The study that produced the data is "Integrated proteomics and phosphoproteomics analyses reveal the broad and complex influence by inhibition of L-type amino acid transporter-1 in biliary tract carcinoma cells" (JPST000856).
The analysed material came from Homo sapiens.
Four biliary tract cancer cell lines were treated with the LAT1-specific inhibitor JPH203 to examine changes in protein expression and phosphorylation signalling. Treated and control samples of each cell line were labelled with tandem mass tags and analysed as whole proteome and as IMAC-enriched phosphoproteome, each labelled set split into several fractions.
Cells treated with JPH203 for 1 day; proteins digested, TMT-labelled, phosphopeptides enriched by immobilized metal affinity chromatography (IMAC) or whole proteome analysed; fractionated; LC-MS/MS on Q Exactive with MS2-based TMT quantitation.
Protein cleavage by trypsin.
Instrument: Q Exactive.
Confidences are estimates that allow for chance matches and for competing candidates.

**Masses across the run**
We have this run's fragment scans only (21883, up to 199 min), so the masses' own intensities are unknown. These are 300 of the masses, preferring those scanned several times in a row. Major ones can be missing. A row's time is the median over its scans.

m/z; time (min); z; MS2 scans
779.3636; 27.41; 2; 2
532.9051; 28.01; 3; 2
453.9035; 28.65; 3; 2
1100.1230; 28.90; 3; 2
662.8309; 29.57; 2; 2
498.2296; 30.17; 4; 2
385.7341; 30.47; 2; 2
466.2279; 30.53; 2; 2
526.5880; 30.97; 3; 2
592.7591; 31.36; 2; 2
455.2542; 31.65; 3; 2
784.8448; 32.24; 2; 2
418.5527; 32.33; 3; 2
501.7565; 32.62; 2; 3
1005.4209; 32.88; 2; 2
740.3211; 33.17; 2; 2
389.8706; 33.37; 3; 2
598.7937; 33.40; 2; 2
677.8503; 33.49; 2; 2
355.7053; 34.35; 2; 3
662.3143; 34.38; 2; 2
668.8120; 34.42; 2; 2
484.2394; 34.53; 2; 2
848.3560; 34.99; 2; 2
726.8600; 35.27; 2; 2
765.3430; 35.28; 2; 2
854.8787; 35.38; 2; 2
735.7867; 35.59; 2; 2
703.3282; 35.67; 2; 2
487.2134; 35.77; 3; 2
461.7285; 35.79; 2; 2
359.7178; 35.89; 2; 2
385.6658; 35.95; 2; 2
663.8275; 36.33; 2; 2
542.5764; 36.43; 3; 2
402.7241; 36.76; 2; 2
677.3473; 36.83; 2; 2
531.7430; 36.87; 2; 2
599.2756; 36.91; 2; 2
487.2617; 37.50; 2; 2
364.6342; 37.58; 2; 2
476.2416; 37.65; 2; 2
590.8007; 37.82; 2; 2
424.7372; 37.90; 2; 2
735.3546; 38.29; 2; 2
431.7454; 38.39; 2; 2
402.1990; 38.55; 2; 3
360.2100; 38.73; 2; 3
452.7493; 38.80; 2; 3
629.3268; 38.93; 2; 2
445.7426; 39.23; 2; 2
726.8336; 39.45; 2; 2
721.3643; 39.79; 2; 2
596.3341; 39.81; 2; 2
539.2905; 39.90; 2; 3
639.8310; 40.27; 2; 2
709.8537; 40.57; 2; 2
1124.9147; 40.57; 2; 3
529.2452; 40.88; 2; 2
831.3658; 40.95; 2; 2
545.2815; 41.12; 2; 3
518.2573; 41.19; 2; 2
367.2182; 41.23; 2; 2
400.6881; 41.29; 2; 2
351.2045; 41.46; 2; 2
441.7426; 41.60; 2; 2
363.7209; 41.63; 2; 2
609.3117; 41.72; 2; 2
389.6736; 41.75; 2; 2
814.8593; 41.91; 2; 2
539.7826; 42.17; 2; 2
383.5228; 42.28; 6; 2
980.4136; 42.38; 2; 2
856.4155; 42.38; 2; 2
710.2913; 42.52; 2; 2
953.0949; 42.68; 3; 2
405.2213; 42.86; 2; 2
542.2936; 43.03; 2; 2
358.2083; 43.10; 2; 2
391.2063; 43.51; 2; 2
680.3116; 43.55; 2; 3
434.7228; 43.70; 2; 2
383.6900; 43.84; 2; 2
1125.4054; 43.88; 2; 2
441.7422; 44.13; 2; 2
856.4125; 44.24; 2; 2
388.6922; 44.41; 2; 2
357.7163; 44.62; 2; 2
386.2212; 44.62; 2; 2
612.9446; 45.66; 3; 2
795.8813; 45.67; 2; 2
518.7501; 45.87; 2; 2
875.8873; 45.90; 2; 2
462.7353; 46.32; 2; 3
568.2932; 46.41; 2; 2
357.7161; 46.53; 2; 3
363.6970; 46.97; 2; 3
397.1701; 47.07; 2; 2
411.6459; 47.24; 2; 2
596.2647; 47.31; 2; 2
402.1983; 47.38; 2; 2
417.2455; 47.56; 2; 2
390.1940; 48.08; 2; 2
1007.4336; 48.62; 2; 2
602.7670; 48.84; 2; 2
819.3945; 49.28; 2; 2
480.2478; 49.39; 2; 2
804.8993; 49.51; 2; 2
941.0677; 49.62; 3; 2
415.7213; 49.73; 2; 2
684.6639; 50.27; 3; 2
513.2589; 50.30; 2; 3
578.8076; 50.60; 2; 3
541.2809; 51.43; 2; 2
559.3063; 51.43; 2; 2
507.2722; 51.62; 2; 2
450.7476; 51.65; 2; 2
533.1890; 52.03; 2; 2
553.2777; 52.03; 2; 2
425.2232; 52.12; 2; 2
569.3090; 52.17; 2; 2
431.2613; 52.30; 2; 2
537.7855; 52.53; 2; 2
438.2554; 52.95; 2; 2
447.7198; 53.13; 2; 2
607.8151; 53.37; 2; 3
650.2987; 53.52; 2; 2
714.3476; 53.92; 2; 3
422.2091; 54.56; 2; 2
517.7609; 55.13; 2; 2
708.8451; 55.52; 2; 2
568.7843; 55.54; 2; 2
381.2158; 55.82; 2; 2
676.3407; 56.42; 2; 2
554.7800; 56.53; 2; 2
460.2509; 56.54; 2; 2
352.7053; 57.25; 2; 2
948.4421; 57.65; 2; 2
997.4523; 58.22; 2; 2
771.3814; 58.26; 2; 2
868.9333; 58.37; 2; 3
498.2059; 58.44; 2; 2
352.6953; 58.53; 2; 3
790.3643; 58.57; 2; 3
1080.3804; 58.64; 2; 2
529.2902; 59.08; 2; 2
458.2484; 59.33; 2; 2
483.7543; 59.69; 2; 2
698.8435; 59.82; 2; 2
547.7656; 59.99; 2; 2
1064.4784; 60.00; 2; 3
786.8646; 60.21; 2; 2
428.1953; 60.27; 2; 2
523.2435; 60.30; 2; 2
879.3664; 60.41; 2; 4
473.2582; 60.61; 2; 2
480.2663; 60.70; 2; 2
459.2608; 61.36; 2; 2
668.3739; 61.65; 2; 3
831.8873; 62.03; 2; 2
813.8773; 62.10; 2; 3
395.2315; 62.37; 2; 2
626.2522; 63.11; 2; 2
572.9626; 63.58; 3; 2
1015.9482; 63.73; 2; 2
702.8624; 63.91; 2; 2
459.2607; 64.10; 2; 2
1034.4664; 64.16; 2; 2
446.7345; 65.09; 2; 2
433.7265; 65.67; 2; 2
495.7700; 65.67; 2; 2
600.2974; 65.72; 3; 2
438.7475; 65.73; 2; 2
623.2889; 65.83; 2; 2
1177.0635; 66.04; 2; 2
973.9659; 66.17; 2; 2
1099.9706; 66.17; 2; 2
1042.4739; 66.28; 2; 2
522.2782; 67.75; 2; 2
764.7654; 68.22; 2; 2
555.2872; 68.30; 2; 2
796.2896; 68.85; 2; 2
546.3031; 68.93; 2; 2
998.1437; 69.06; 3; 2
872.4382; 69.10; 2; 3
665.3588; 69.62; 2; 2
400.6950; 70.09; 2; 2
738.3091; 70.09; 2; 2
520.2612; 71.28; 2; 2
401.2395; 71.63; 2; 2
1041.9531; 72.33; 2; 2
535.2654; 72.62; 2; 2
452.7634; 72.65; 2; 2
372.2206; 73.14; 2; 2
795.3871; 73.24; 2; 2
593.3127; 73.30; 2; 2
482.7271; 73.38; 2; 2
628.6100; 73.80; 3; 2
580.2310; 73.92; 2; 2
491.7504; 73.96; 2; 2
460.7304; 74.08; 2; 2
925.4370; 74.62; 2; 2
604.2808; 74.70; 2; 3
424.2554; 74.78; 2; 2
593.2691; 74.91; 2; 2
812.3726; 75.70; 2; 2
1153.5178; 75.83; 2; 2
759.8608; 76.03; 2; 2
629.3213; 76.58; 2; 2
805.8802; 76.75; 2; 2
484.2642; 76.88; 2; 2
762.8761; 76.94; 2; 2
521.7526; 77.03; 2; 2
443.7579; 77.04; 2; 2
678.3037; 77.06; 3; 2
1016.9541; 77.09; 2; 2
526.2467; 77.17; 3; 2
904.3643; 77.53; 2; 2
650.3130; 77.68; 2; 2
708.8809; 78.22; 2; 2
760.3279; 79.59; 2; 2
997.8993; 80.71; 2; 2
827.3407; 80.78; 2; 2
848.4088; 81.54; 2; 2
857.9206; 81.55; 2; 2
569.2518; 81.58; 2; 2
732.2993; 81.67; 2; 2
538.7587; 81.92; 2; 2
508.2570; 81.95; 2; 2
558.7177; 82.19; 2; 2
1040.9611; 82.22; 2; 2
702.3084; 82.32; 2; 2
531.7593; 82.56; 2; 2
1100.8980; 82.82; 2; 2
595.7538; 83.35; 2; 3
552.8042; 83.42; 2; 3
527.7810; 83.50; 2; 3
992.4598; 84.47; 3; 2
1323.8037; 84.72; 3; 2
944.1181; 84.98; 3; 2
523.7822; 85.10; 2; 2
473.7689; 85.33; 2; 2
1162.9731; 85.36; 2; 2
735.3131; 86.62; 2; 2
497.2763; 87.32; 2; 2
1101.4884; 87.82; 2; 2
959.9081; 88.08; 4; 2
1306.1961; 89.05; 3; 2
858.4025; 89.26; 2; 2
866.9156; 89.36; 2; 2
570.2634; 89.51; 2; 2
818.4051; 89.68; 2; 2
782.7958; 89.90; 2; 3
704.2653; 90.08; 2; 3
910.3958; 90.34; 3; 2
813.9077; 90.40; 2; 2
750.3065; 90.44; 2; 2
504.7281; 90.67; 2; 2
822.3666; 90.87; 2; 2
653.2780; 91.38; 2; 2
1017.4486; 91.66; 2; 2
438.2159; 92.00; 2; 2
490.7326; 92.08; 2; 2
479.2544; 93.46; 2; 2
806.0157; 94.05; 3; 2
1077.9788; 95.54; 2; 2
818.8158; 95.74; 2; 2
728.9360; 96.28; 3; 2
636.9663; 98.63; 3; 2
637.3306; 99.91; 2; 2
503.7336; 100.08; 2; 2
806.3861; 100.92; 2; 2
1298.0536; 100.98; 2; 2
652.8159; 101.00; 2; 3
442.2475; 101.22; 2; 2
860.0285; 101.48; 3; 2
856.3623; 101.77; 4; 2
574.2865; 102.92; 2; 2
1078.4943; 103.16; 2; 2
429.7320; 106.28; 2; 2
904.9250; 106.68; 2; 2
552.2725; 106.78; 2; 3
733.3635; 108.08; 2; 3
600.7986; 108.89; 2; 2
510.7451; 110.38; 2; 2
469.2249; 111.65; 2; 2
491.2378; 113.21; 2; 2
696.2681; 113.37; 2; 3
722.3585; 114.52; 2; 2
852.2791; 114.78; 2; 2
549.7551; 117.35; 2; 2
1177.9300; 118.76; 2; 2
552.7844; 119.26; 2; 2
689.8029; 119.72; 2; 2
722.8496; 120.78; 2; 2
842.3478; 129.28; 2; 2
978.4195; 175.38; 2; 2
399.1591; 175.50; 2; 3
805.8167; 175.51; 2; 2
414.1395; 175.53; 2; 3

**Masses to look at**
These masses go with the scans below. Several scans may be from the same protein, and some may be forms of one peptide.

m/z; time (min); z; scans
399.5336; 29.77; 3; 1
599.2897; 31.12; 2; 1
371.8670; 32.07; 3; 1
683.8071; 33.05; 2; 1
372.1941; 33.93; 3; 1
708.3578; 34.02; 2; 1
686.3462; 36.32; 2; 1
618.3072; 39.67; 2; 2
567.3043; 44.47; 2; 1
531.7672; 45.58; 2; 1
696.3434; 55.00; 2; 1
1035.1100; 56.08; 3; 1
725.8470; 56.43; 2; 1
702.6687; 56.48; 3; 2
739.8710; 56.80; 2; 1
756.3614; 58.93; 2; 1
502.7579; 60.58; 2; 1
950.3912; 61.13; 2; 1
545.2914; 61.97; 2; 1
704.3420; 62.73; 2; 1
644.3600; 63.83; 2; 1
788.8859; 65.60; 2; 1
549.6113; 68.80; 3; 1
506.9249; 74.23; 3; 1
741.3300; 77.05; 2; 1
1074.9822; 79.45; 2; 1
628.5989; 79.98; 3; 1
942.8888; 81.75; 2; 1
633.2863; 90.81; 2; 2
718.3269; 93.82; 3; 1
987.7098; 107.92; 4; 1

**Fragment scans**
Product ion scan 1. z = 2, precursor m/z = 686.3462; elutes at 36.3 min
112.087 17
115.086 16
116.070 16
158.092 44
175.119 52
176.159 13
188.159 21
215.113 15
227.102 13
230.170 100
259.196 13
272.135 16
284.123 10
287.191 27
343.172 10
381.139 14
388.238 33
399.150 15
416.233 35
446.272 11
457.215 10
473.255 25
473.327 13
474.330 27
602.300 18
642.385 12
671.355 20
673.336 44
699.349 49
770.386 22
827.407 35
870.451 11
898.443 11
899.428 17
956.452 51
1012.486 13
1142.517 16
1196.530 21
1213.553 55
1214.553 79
Interpreted peaks:
mz,ion
175.119,y1
602.300,y8
673.336,y9
899.428,y11
956.452,y12
287.191,b1
416.233,b2
473.255,b3
699.349,b5
770.386,b6
827.407,b7
898.443,b8
1012.486,b10
158.092,y1-NH3
215.113,y2-NH3
272.135,y3-NH3
343.172,y4-NH3
457.215,y6-NH3
259.196,a1
388.238,a2
671.355,a5
870.451,a8
227.102,internal PE
284.123,internal EGP
112.087,Imm-R-NH3
230.170,cleaved tag
Peptide call: [+229.1629]-GEGPEAGAGGAGGR (firm)
From: Isoform 2 of Extended synaptotagmin-2 (ESYT2, A0FGR8-2)

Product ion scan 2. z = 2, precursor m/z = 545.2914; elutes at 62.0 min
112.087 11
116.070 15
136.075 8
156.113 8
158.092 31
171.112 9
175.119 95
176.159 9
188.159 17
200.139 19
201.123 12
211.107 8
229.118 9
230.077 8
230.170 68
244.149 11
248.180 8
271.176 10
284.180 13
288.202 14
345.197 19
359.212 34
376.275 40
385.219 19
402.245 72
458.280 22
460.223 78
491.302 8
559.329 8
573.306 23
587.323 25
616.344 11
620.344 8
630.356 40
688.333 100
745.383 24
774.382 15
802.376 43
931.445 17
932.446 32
Interpreted peaks:
mz,ion
175.119,y1
288.202,y2
402.245,y3
630.356,y5
745.383,y6
345.197,b1
460.223,b2
573.306,b3
688.333,b4
802.376,b5
158.092,y1-NH3
271.176,y2-NH3
385.219,y3-NH3
774.382,a5
201.123,internal DL-CO
229.118,internal DL
230.077,internal DN
112.087,Imm-R-NH3
230.170,cleaved tag
Peptide call: [+229.1629]-DDLDNIR (firm)
From: Integrin beta-5 (ITGB5, P18084)

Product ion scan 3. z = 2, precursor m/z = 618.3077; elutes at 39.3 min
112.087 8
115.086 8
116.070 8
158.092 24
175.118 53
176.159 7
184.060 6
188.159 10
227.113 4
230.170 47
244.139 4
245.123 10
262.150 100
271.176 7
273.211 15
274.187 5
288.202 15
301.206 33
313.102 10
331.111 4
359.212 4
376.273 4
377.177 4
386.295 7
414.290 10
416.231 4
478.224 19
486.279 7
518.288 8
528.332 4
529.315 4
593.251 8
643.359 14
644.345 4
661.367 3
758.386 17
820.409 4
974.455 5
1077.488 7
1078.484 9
Interpreted peaks:
mz,ion
175.118,y1
262.150,y2
377.177,y3
478.224,y4
593.251,y5
301.206,b1
414.290,b2
528.332,b3
643.359,b4
758.386,b5
974.455,b7
158.092,y1-NH3
244.139,y2-H2O
245.123,y2-NH3
273.211,a1
386.295,a2
112.087,Imm-R-NH3
230.170,cleaved tag
Peptide call: [+229.1629]-AINDN[+0.9840]TN[+0.9840]SR (firm)
From: Transmembrane emp24 domain-containing protein 2 (TMED2, Q15363)

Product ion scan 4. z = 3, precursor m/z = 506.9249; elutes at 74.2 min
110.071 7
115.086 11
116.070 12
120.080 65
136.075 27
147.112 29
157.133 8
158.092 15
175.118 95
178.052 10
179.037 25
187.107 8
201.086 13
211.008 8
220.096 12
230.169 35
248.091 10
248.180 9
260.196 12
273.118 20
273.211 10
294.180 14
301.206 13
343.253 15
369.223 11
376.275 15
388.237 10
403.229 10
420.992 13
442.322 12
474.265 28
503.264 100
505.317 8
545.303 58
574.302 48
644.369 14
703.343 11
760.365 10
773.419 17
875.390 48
Interpreted peaks:
mz,ion
175.118,y1
403.229,y3
474.265,y4
545.303,y5
644.369,y6
301.206,b1
388.237,b2
503.264,b3
574.302,b4
703.343,b5
760.365,b6
875.390,b7
158.092,y1-NH3
273.118,y2-NH3
273.211,a1
201.086,internal AE
230.169,cleaved tag
Peptide call: [+229.1629]-ASDAEGDVAALN[+0.9840]R (firm)
From: a variant or close relative of Tropomyosin alpha-4 chain (TPM4, P67936)

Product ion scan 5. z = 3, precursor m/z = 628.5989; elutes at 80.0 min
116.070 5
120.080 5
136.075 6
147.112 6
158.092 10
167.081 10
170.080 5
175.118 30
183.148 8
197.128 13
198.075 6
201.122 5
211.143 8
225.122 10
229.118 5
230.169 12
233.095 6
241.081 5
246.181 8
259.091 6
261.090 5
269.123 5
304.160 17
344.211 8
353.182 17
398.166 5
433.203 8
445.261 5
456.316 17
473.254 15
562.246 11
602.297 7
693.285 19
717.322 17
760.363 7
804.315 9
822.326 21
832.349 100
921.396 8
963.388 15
Interpreted peaks:
mz,ion
175.118,y1
304.160,y2
433.203,y3
562.246,y4
693.285,y5
822.326,y6
921.396,y7
344.211,b1
473.254,b2
602.297,b3
717.322,b4
832.349,b5
963.388,b6
158.092,y1-NH3
804.315,y6-H2O
445.261,a2
201.122,internal VE-CO
229.118,internal VE
233.095,internal EM-CO
241.081,internal EE-H2O
259.091,internal EE
261.090,internal EM
230.169,cleaved tag
Peptide call: [+229.1629]-NEEDDMVEMEEER (firm)
From: Nucleobindin-2 (NUCB2, P80303)

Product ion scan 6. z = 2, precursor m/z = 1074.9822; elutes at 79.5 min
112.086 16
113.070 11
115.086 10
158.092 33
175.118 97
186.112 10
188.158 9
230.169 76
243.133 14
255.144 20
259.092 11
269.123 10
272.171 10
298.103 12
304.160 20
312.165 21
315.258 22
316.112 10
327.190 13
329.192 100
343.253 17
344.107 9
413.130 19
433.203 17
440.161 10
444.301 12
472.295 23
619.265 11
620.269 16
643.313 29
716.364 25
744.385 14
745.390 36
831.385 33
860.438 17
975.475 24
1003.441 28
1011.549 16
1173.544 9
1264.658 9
Interpreted peaks:
mz,ion
175.118,y1
272.171,y2
329.192,y3
643.313,y6
343.253,b1
472.295,b2
716.364,b4
831.385,b5
1003.441,b7
1173.544,b9
158.092,y1-NH3
255.144,y2-NH3
312.165,y3-NH3
315.258,a1
444.301,a2
259.092,internal EE
112.086,Imm-R-NH3
230.169,cleaved tag
Peptide call: [+229.1629]-LEEDDGDVAMSDAQDGPR (firm)
From: Nuclear RNA export factor 1 (NXF1, Q9UBU9)

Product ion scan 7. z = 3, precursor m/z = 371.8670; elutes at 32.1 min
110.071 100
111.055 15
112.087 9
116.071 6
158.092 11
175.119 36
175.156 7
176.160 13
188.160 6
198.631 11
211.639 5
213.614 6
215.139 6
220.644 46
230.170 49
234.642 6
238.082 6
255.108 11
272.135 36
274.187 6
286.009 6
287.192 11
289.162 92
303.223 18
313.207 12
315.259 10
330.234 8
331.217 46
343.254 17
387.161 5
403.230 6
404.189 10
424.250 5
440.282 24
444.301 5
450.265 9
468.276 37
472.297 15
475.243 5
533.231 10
Interpreted peaks:
mz,ion
175.119,y1
289.162,y2
213.614,y3^2+
343.254,b1
472.297,b2
158.092,y1-NH3
272.135,y2-NH3
315.259,a1
444.301,a2
110.071,Imm-H
112.087,Imm-R-NH3
230.170,cleaved tag
Peptide call: [+229.1629]-LEESHNR (firm)
From: Cell cycle and apoptosis regulator protein 2 (CCAR2, Q8N163)

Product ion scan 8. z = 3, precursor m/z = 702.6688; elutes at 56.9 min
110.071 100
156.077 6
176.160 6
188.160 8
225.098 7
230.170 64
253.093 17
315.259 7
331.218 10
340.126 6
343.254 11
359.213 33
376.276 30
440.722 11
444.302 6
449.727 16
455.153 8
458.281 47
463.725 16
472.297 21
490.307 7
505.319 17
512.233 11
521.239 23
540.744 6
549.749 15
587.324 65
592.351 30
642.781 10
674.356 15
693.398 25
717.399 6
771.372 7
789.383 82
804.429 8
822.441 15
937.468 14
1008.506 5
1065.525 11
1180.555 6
Interpreted peaks:
mz,ion
376.276,y1
505.319,y2
592.351,y3
693.398,y4
822.441,y5
937.468,y6
1008.506,y7
1065.525,y8
1180.555,y9
359.213,b1
472.297,b2
587.324,b3
674.356,b4
789.383,b5
463.725,b6^2+
521.239,b7^2+
549.749,b8^2+
642.781,b10^2+
804.429,y5-H2O
771.372,b5-H2O
512.233,b7-H2O^2+
540.744,b8-H2O^2+
331.218,a1
444.302,a2
225.098,internal N[+0.9840]H-CO
253.093,internal N[+0.9840]H
340.126,internal SN[+0.9840]H
455.153,internal N[+0.9840]SN[+0.9840]H
110.071,Imm-H
230.170,cleaved tag
Peptide call: [+229.1629]-ELN[+0.9840]SN[+0.9840]HDGADETSEK[+229.1629] (firm)
From: Isoform 2 of Protein SET (SET, Q01105-2)

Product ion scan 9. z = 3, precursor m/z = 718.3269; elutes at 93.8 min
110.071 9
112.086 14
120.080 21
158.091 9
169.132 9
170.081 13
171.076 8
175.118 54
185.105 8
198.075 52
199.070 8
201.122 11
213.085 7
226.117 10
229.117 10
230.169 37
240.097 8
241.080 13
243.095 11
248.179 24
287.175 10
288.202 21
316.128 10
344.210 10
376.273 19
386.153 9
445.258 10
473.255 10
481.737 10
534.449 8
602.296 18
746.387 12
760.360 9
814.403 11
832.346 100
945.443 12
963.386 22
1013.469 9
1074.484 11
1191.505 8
Relative to scan 5, the neutral mass is about 269.18 Da heavier. Shared peaks include that scan's b1, b2, b3, b5, b6 and y1.
Interpreted peaks:
mz,ion
175.118,y1
288.202,y2
287.175,y4^2+
481.737,y7^2+
344.210,b1
473.255,b2
602.296,b3
832.346,b5
963.386,b6
1191.505,b8
158.091,y1-NH3
814.403,y6-NH3
945.443,y7-NH3
1074.484,y8-NH3
445.258,a2
201.122,internal VE-CO
229.117,internal VE
112.086,Imm-R-NH3
230.169,cleaved tag
Peptide call: [+229.1629]-NEEDDMVEMEEERLR (firm)
From: Nucleobindin-2 (NUCB2, P80303)

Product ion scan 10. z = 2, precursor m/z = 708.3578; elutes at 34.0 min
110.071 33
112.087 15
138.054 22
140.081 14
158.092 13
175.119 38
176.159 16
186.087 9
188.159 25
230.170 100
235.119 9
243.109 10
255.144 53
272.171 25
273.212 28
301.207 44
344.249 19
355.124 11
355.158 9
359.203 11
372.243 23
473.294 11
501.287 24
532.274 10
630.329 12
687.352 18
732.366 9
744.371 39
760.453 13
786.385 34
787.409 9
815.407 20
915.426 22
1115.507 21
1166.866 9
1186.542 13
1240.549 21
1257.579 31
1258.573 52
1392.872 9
Interpreted peaks:
mz,ion
175.119,y1
272.171,y2
359.203,y3
786.385,y8
915.426,y9
1115.507,y11
301.207,b1
372.243,b2
501.287,b3
630.329,b4
687.352,b5
744.371,b6
815.407,b7
158.092,y1-NH3
255.144,y2-NH3
273.212,a1
344.249,a2
473.294,a3
787.409,a7
186.087,internal AN
243.109,internal NQ
112.087,Imm-R-NH3
230.170,cleaved tag
Peptide call: [+229.1629]-AAEEGGANQSPR (firm)
From: Carbohydrate sulfotransferase 7 (CHST7, Q9NS84)

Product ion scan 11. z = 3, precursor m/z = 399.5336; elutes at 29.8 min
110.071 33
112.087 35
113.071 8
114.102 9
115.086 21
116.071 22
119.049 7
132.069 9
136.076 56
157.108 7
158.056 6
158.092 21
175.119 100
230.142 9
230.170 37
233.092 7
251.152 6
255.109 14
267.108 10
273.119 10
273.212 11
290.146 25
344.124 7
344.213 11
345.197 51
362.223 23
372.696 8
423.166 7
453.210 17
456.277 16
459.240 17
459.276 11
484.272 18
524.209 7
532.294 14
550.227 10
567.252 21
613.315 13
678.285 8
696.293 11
Interpreted peaks:
mz,ion
175.119,y1
290.146,y2
453.210,y3
567.252,y4
696.293,y5
345.197,b1
251.152,b2^2+
372.696,b4^2+
157.108,y1-H2O
158.092,y1-NH3
273.119,y2-NH3
550.227,y4-NH3
678.285,y5-H2O
484.272,b2-NH3
613.315,b3-NH3
112.087,Imm-R-NH3
136.076,Imm-Y
230.170,cleaved tag
Peptide call: [+229.1629]-DRENYDR (firm)
From: Probable ATP-dependent RNA helicase DDX5 (DDX5, P17844)

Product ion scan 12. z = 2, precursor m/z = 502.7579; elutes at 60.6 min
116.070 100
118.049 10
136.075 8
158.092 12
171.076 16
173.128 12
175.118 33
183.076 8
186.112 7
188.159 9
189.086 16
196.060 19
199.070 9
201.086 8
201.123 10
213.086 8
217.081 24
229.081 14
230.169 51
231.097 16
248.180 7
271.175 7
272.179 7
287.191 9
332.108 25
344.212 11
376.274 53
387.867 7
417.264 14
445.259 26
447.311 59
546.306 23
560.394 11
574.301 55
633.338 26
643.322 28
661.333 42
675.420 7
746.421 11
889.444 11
Interpreted peaks:
mz,ion
116.070,y1
231.097,y2
287.191,b1
344.212,b2
445.259,b3
574.301,b4
661.333,b5
889.444,b7
213.086,y2-H2O
643.322,b5-H2O
417.264,a3
546.306,a4
633.338,a5
230.169,cleaved tag
Peptide call: [+229.1629]-GGTESLDP (firm)
From: Chromatin assembly factor 1 subunit B (CHAF1B, Q13112)

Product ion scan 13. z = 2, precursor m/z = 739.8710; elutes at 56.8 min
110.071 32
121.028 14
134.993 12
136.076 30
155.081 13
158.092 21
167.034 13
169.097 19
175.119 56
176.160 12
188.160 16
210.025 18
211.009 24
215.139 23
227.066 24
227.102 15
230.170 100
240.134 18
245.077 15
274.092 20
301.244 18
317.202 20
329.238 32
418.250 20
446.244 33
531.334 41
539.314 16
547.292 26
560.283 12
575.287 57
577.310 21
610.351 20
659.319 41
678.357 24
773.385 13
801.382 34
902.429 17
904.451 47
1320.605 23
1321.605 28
Interpreted peaks:
mz,ion
175.119,y1
577.310,y5
678.357,y6
904.451,y8
317.202,b1
446.244,b2
575.287,b3
801.382,b5
902.429,b6
158.092,y1-NH3
560.283,y5-NH3
418.250,a2
547.292,a3
773.385,a5
169.097,internal PA
227.102,internal EP
240.134,internal PAA
136.076,Imm-Y
230.170,cleaved tag
Peptide call: [+229.1629]-SEEPETPAAYR (firm)
From: Ubiquinol-cytochrome c reductase complex assembly factor 4 (UQCC4, Q4G0I0)

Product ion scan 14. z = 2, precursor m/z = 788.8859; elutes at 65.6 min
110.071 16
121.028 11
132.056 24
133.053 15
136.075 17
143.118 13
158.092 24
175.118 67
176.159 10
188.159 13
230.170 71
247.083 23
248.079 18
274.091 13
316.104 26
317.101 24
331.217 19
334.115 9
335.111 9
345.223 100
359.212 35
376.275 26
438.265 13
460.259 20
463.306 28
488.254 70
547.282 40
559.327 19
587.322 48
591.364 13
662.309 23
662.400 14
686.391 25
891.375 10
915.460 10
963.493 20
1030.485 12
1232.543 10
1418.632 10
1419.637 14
Interpreted peaks:
mz,ion
175.118,y1
345.223,y3
547.282,y5
662.309,y6
891.375,y9
359.212,b1
488.254,b2
587.322,b3
686.391,b4
915.460,b7
1030.485,b8
1232.543,b10
158.092,y1-NH3
331.217,a1
559.327,a3
230.170,cleaved tag
Peptide call: [+229.1629]-EEVVGGDDSDGLR (firm)
From: Transcriptional repressor protein YY1 (YY1, P25490)

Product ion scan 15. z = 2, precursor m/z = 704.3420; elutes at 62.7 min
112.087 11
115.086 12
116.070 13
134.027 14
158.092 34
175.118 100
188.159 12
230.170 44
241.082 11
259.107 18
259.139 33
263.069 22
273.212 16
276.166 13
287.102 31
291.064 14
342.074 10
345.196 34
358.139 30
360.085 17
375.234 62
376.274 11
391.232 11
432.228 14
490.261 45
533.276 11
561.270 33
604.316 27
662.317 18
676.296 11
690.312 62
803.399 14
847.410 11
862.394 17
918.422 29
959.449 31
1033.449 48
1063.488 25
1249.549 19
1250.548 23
Interpreted peaks:
mz,ion
175.118,y1
276.166,y2
375.234,y3
490.261,y4
847.410,y7
1063.488,y9
345.196,b1
432.228,b2
561.270,b3
690.312,b4
803.399,b5
918.422,b6
1033.449,b7
158.092,y1-NH3
259.139,y2-NH3
533.276,a3
662.317,a4
112.087,Imm-R-NH3
230.170,cleaved tag
Peptide call: [+229.1629]-DSEEIDDVTR (firm)
From: RNA-binding motif protein, X-linked 2 (RBMX2, Q9Y388)

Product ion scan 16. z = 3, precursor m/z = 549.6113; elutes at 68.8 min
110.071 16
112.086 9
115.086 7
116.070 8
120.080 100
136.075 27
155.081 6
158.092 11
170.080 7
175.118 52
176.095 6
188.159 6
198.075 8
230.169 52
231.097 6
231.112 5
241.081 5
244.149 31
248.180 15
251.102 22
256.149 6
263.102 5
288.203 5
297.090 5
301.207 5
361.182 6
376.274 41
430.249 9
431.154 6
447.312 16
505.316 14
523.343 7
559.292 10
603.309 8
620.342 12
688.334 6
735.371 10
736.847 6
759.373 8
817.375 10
Interpreted peaks:
mz,ion
175.118,y1
361.182,y3
603.309,y5
301.207,b1
430.249,b2
559.292,b3
688.334,b4
759.373,b5
158.092,y1-NH3
112.086,Imm-R-NH3
230.169,cleaved tag
Peptide call: [+229.1629]-AQ[+0.9840]EEAERLEADR (firm)
From: Ezrin (EZR, P15311)

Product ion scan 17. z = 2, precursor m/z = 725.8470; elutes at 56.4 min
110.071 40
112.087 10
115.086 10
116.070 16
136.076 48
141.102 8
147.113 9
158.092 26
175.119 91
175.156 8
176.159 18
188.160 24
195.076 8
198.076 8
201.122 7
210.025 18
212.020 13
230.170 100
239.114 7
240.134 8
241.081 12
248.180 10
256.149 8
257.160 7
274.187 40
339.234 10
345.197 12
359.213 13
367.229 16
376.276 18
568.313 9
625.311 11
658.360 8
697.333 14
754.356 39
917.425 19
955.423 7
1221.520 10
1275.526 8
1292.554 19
Interpreted peaks:
mz,ion
175.119,y1
274.187,y2
697.333,y5
955.423,y7
367.229,b1
625.311,b3
754.356,b4
917.425,b5
158.092,y1-NH3
257.160,y2-NH3
339.234,a1
110.071,Imm-H
112.087,Imm-R-NH3
136.076,Imm-Y
230.170,cleaved tag
Peptide call: [+229.1629]-HEQ[+0.9840]EYMEVR (firm)
From: Transmembrane emp24 domain-containing protein 2 (TMED2, Q15363)

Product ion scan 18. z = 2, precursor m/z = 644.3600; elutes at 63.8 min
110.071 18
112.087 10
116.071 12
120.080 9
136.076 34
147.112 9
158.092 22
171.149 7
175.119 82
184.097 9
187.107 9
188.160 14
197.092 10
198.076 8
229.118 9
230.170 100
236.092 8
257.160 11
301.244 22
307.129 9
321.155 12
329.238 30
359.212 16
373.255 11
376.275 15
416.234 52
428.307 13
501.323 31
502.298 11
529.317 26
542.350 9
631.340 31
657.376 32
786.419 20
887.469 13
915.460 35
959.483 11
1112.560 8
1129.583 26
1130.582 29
Interpreted peaks:
mz,ion
175.119,y1
373.255,y3
502.298,y4
631.340,y5
959.483,y8
329.238,b1
428.307,b2
542.350,b3
657.376,b4
786.419,b5
915.460,b6
158.092,y1-NH3
257.160,y2-NH3
301.244,a1
887.469,a6
229.118,internal EV
112.087,Imm-R-NH3
230.170,cleaved tag
Peptide call: [+229.1629]-VVNDEEVVR (firm)
From: Small subunit processome component 20 homolog (UTP20, O75691)

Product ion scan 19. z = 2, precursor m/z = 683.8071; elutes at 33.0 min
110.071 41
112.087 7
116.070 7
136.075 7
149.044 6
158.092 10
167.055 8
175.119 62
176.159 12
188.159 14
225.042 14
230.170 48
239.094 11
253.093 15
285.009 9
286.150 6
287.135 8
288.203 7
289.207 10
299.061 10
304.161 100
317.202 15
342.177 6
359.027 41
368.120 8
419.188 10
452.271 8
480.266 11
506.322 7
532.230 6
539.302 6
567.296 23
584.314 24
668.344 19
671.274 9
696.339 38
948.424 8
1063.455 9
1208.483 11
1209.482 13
Interpreted peaks:
mz,ion
175.119,y1
304.161,y2
419.188,y3
671.274,y5
317.202,b1
480.266,b2
567.296,b3
696.339,b4
948.424,b6
1063.455,b7
532.230,b7^2+
158.092,y1-NH3
286.150,y2-H2O
287.135,y2-NH3
289.207,a1
452.271,a2
539.302,a3
668.344,a4
253.093,internal HD
368.120,internal HDD
110.071,Imm-H
112.087,Imm-R-NH3
136.075,Imm-Y
230.170,cleaved tag
Peptide call: [+229.1629]-SYSEHDDER (firm)
From: Nuclear RNA export factor 1 (NXF1, Q9UBU9)

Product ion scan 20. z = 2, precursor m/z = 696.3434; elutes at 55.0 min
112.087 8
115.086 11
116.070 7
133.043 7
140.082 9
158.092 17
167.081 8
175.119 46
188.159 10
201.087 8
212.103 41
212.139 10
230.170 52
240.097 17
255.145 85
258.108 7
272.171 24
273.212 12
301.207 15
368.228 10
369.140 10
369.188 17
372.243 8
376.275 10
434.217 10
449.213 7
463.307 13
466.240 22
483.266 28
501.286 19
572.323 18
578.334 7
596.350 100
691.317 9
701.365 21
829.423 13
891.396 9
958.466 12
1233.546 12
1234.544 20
Interpreted peaks:
mz,ion
175.119,y1
434.217,y3
691.317,y5
891.396,y7
301.207,b1
372.243,b2
501.286,b3
572.323,b4
701.365,b5
829.423,b6
958.466,b7
158.092,y1-NH3
273.212,a1
112.087,Imm-R-NH3
230.170,cleaved tag
Peptide call: [+229.1629]-AAEAEQEMQR (firm)
From: Merlin (NF2, P35240)

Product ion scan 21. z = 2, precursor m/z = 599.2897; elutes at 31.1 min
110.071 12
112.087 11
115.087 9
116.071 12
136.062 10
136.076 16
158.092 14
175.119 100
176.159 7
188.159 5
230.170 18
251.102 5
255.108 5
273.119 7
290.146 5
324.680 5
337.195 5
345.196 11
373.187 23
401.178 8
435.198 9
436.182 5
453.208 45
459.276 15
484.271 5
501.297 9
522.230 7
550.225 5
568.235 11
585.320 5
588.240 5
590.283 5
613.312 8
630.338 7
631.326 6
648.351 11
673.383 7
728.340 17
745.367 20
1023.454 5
Relative to scan 11, this peptide measures about 0.99 Da heavier. Shared peaks include scan 11's b1, y1, y2 and y3. Moved by the same mass, divided by the ion's charge: that scan's b4^2+ to 373.187, y4 to 568.235.
Interpreted peaks:
mz,ion
175.119,y1
290.146,y2
453.208,y3
568.235,y4
345.196,b1
501.297,b2
630.338,b3
745.367,b4
373.187,b4^2+
1023.454,b6
158.092,y1-NH3
273.119,y2-NH3
435.198,y3-H2O
436.182,y3-NH3
550.225,y4-H2O
484.271,b2-NH3
613.312,b3-NH3
728.340,b4-NH3
590.283,p-H2O^2+
401.178,internal REN[+0.9840]
112.087,Imm-R-NH3
136.076,Imm-Y
230.170,cleaved tag
Peptide call: [+229.1629]-DREN[+0.9840]YDR (firm)
From: Probable ATP-dependent RNA helicase DDX5 (DDX5, P17844)

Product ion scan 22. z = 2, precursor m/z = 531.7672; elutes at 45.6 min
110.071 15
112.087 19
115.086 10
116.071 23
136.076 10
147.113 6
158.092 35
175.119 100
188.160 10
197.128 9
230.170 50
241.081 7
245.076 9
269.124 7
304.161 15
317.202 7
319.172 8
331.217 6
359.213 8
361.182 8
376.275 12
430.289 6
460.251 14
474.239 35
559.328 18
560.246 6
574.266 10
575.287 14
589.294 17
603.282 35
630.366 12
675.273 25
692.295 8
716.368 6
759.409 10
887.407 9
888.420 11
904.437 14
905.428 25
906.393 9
Interpreted peaks:
mz,ion
175.119,y1
460.251,y4
589.294,y5
359.213,b1
474.239,b2
603.282,b3
716.368,b4
888.420,b6
158.092,y1-NH3
331.217,a1
575.287,a3
245.076,internal DE
112.087,Imm-R-NH3
230.170,cleaved tag
Peptide call: [+229.1629]-EDELGDR (good)
From: Interleukin-18 (IL18, Q14116)

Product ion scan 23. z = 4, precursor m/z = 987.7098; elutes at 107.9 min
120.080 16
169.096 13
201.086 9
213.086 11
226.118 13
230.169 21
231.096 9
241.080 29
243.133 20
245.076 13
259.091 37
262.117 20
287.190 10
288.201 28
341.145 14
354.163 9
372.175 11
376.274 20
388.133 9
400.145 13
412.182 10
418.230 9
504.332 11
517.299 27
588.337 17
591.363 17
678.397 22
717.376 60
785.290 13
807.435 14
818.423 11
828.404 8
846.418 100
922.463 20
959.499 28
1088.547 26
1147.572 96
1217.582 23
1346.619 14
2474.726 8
Interpreted peaks:
mz,ion
376.274,y1
504.332,y2
591.363,y3
678.397,y4
807.435,y5
922.463,y6
1147.572,y8
287.190,b1
418.230,b2
517.299,b3
588.337,b4
717.376,b5
846.418,b6
959.499,b7
1088.547,b8
1217.582,b9
1346.619,b10
828.404,b6-H2O
818.423,a6
169.096,internal PA
201.086,internal AE
226.118,internal PQ
231.096,internal EE-CO
241.080,internal EE-H2O
243.133,internal EI
245.076,internal DE
259.091,internal EE
341.145,internal PQD
354.163,internal EEI-H2O
372.175,internal EEI
388.133,internal EEE
412.182,internal PAAGD
230.169,cleaved tag
Peptide call: [+229.1629]-GMVAEEIEEEPAAGDDEELEEEAVPQDESSQK[+229.1629] (firm)
From: Small subunit processome component 20 homolog (UTP20, O75691)

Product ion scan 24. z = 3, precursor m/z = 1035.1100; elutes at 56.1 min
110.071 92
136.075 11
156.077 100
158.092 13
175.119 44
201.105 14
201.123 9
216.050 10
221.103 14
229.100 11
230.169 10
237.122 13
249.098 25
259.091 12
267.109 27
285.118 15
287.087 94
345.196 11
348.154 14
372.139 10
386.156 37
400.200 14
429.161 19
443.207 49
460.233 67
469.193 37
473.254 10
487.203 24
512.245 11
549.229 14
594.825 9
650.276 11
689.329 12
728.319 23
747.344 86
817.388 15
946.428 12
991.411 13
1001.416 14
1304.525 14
Interpreted peaks:
mz,ion
175.119,y1
512.245,y4
728.319,y6
1001.416,y9
1304.525,y12
345.196,b1
473.254,b2
689.329,b4
817.388,b5
946.428,b6
158.092,y1-NH3
110.071,Imm-H
136.075,Imm-Y
230.169,cleaved tag
Peptide call: [+229.1629]-DQSEQETSDADQHVTSN[+0.9840]ASDSESSYR (fair)
From: Isoform 2 of Disks large homolog 1 (DLG1, Q12959-2), if the peptide is right

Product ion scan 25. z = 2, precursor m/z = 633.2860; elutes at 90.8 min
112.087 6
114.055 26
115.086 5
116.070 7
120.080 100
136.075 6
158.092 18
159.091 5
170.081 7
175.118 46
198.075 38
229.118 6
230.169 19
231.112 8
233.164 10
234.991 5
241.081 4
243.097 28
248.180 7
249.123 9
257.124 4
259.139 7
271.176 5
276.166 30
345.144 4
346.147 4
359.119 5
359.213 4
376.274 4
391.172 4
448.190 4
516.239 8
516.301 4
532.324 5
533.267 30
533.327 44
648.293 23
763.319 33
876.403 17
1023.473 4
Interpreted peaks:
mz,ion
175.118,y1
276.166,y2
533.267,y4
648.293,y5
763.319,y6
876.403,y7
1023.473,y8
114.055,b1
243.097,b2
158.092,y1-NH3
259.139,y2-NH3
516.239,y4-NH3
229.118,internal LD
359.119,internal DDQ
112.087,Imm-R-NH3
120.080,Imm-F
Peptide call: [+42.0106]-AEFLDDQETR (firm)
From: TRAF-type zinc finger domain-containing protein 1 (TRAFD1, O14545)

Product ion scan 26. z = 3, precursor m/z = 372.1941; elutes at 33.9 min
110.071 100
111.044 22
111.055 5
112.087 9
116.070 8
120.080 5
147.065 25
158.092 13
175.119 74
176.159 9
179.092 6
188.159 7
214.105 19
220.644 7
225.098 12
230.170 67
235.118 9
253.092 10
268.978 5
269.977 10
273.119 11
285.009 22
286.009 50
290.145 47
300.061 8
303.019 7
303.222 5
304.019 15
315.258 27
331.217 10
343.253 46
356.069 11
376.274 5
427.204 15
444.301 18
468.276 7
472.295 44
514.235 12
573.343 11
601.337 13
Against scan 7, this peptide measures about 0.98 Da heavier. Shared peaks include that scan's b1, b2 and y1. Shifted by that mass, divided by the ion's charge: scan 7's y2 to 290.145, y3^2+ to 214.105.
Interpreted peaks:
mz,ion
175.119,y1
290.145,y2
427.204,y3
214.105,y3^2+
514.235,y4
343.253,b1
472.295,b2
601.337,b3
158.092,y1-NH3
273.119,y2-NH3
315.258,a1
444.301,a2
573.343,a3
225.098,internal SH
253.092,internal HN[+0.9840]
110.071,Imm-H
112.087,Imm-R-NH3
230.170,cleaved tag
Peptide call: [+229.1629]-LEESHN[+0.9840]R (firm)
From: Cell cycle and apoptosis regulator protein 2 (CCAR2, Q8N163)

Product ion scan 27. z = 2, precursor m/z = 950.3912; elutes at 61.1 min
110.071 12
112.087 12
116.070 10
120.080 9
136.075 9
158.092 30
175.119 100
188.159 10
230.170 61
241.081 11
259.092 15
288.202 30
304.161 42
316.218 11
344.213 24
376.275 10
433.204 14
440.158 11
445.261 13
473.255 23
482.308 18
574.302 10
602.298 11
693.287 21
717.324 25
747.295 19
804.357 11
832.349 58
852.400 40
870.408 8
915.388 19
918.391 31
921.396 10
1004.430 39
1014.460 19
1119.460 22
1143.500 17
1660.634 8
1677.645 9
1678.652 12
Compared with scan 5, this peptide measures about 15.99 Da heavier. The peaks in common include that scan's b3, b4, b5, y1, y2, y3, y5 and y7.
Interpreted peaks:
mz,ion
175.119,y1
304.161,y2
433.204,y3
693.287,y5
921.396,y7
344.213,b1
473.255,b2
602.298,b3
717.324,b4
832.349,b5
158.092,y1-NH3
1004.430,y8-CH4SO
1119.460,y9-CH4SO
915.388,b6-CH4SO
1014.460,b7-CH4SO
1143.500,b8-CH4SO
316.218,a1
445.261,a2
574.302,a3
804.357,a5
918.391,p-CH4SO^2+
241.081,internal EE-H2O
259.092,internal EE
112.087,Imm-R-NH3
230.170,cleaved tag
Peptide call: [+229.1629]-NEEDDM[+15.9949]VEMEEER (firm)
From: Nucleobindin-2 (NUCB2, P80303)

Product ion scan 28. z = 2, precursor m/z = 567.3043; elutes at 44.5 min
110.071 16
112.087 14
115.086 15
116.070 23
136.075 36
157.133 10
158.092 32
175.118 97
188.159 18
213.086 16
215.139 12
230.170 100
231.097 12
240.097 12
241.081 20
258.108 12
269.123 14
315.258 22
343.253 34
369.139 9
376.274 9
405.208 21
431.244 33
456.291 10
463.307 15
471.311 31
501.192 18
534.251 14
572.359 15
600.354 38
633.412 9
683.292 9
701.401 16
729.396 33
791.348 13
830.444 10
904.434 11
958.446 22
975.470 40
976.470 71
Interpreted peaks:
mz,ion
175.118,y1
405.208,y3
534.251,y4
791.348,y6
343.253,b1
471.311,b2
600.354,b3
729.396,b4
830.444,b5
158.092,y1-NH3
315.258,a1
572.359,a3
701.401,a4
112.087,Imm-R-NH3
230.170,cleaved tag
Peptide call: [+229.1629]-IQEETER (firm)
From: V-type proton ATPase 116 kDa subunit a 3 (TCIRG1, Q13488)

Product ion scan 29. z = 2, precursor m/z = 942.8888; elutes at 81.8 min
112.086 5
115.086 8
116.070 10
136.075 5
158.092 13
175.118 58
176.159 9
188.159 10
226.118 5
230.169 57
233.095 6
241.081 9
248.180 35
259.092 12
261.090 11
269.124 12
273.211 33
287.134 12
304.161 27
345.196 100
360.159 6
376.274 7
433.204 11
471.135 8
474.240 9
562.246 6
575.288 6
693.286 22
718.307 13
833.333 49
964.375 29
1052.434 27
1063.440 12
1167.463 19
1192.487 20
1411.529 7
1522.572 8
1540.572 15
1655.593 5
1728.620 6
Against scan 5, this peptide measures about 0.99 Da heavier. The peaks in common include that scan's y1, y2, y3, y4 and y5. Moved by the same mass: scan 5's b1 to 345.196, b2 to 474.240, b4 to 718.307, b5 to 833.333, b6 to 964.375.
Interpreted peaks:
mz,ion
175.118,y1
304.161,y2
433.204,y3
562.246,y4
693.286,y5
1052.434,y8
1167.463,y9
1411.529,y11
1540.572,y12
345.196,b1
474.240,b2
718.307,b4
833.333,b5
964.375,b6
1063.440,b7
1192.487,b8
158.092,y1-NH3
287.134,y2-NH3
1522.572,y12-H2O
575.288,a3
233.095,internal EM-CO
241.081,internal EE-H2O
259.092,internal EE
261.090,internal EM
360.159,internal MVE
112.086,Imm-R-NH3
230.169,cleaved tag
Peptide call: [+229.1629]-N[+0.9840]EEDDMVEMEEER (firm)
From: Nucleobindin-2 (NUCB2, P80303)

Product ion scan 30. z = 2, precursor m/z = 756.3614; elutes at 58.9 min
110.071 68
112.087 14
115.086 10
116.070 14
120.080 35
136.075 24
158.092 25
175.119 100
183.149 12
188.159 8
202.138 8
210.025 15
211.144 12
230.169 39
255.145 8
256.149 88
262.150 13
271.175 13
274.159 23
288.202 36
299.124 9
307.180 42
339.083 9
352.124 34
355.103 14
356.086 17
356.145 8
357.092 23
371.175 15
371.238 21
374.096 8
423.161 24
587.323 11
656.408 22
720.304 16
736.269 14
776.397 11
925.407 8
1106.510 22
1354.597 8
Interpreted peaks:
mz,ion
175.119,y1
262.150,y2
925.407,y7
587.323,b3
158.092,y1-NH3
112.087,Imm-R-NH3
136.075,Imm-Y
230.169,cleaved tag
Peptide call: [+229.1629]-LEDQNEYESR (good)
From: Oxysterol-binding protein-related protein 9 (OSBPL9, Q96SU4)

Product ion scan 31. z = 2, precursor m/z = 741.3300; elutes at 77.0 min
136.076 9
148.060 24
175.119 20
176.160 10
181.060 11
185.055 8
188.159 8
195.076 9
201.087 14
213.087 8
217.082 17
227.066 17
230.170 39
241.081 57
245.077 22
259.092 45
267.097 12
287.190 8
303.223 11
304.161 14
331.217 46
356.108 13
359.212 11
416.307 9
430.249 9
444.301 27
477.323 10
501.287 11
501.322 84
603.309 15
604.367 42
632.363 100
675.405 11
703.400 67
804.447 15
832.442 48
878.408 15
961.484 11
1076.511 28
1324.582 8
Interpreted peaks:
mz,ion
148.060,y1
331.217,b1
444.301,b2
501.322,b3
632.363,b4
703.400,b5
832.442,b6
961.484,b7
1076.511,b8
259.092,y2-H2O
303.223,a1
416.307,a2
604.367,a4
675.405,a5
804.447,a6
201.087,internal AE
217.082,internal ED-CO
227.066,internal ED-H2O
245.077,internal ED
230.170,cleaved tag
Peptide call: [+229.1629]-TLGMAEEDEEE (firm)
From: Metaxin-1 (MTX1, Q13505)

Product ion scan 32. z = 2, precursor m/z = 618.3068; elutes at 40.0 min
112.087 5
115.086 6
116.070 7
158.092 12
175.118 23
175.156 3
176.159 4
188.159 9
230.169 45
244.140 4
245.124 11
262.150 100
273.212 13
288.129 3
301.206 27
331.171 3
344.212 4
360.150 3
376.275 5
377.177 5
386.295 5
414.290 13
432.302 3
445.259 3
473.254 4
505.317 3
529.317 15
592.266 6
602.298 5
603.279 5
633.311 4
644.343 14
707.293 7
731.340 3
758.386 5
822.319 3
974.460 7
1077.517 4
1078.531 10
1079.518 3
Same precursor as scan 3. A modification may sit on another residue here, which would move the fragments between the two sites. The peaks in common include that scan's b1, b2, b5, b7, y1, y2 and y3.
Interpreted peaks:
mz,ion
175.118,y1
262.150,y2
377.177,y3
592.266,y5
707.293,y6
822.319,y7
301.206,b1
414.290,b2
529.317,b3
644.343,b4
758.386,b5
974.460,b7
158.092,y1-NH3
244.140,y2-H2O
245.124,y2-NH3
360.150,y3-NH3
273.212,a1
386.295,a2
112.087,Imm-R-NH3
230.169,cleaved tag
Peptide call: [+229.1629]-AIN[+0.9840]DNTN[+0.9840]SR (firm)
From: Transmembrane emp24 domain-containing protein 2 (TMED2, Q15363)

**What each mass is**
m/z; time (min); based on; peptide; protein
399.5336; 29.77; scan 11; [+229.1629]-DRENYDR; DDX5
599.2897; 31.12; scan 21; [+229.1629]-DREN[+0.9840]YDR; DDX5
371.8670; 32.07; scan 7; [+229.1629]-LEESHNR; CCAR2
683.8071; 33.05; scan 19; [+229.1629]-SYSEHDDER; NXF1
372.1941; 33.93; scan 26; [+229.1629]-LEESHN[+0.9840]R; CCAR2
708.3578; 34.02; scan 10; [+229.1629]-AAEEGGANQSPR; CHST7
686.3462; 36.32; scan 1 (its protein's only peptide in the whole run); [+229.1629]-GEGPEAGAGGAGGR; ESYT2 (rests on one peptide)
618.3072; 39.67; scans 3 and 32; [+229.1629]-AIN[+0.9840]DNTN[+0.9840]SR; TMED2
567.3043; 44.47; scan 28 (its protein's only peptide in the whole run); [+229.1629]-IQEETER; TCIRG1 (rests on one peptide)
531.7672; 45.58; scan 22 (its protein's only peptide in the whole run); [+229.1629]-EDELGDR; IL18 (rests on one peptide)
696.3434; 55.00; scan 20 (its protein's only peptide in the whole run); [+229.1629]-AAEAEQEMQR; NF2 (rests on one peptide)
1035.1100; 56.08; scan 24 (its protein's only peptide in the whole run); [+229.1629]-DQSEQETSDADQHVTSN[+0.9840]ASDSESSYR (uncertain); DLG1, if the peptide is right (rests on one peptide)
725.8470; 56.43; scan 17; [+229.1629]-HEQ[+0.9840]EYMEVR; TMED2
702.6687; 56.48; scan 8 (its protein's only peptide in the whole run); [+229.1629]-ELN[+0.9840]SN[+0.9840]HDGADETSEK[+229.1629]; SET (rests on one peptide)
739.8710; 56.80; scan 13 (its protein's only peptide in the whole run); [+229.1629]-SEEPETPAAYR; UQCC4 (rests on one peptide)
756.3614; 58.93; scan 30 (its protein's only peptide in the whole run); [+229.1629]-LEDQNEYESR; OSBPL9 (rests on one peptide)
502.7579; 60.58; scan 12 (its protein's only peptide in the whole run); [+229.1629]-GGTESLDP; CHAF1B (rests on one peptide)
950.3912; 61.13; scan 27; [+229.1629]-NEEDDM[+15.9949]VEMEEER; NUCB2
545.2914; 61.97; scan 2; [+229.1629]-DDLDNIR; ITGB5
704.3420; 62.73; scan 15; [+229.1629]-DSEEIDDVTR; RBMX2
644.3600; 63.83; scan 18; [+229.1629]-VVNDEEVVR; UTP20
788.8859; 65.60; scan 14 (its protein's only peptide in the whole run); [+229.1629]-EEVVGGDDSDGLR; YY1 (rests on one peptide)
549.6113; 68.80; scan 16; [+229.1629]-AQ[+0.9840]EEAERLEADR; EZR
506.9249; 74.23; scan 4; [+229.1629]-ASDAEGDVAALN[+0.9840]R; a variant or close relative of TPM4
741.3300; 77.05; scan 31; [+229.1629]-TLGMAEEDEEE; MTX1
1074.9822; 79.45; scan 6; [+229.1629]-LEEDDGDVAMSDAQDGPR; NXF1
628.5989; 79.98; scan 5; [+229.1629]-NEEDDMVEMEEER; NUCB2
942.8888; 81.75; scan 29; [+229.1629]-N[+0.9840]EEDDMVEMEEER; NUCB2
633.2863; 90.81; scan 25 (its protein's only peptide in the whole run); [+42.0106]-AEFLDDQETR; TRAFD1 (rests on one peptide)
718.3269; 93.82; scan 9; [+229.1629]-NEEDDMVEMEEERLR; NUCB2
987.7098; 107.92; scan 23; [+229.1629]-GMVAEEIEEEPAAGDDEELEEEAVPQDESSQK[+229.1629]; UTP20

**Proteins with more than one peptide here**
- Scans 3, 17 and 32: 2 peptides of Transmembrane emp24 domain-containing protein 2 (TMED2, Q15363). These scans cover residues 146-154 and 160-168 of its 201 residues.
- Scans 5, 9, 27 and 29: 2 peptides of Nucleobindin-2 (NUCB2, P80303). These scans cover residues 282-296 of its 420 residues.
- Scans 6 and 19: 2 peptides of Nuclear RNA export factor 1 (NXF1, Q9UBU9). These scans cover residues 7-15 and 52-69 of its 619 residues.
- Scans 18 and 23: 2 peptides of Small subunit processome component 20 homolog (UTP20, O75691). These scans cover residues 873-904 and 1812-1820 of its 2785 residues.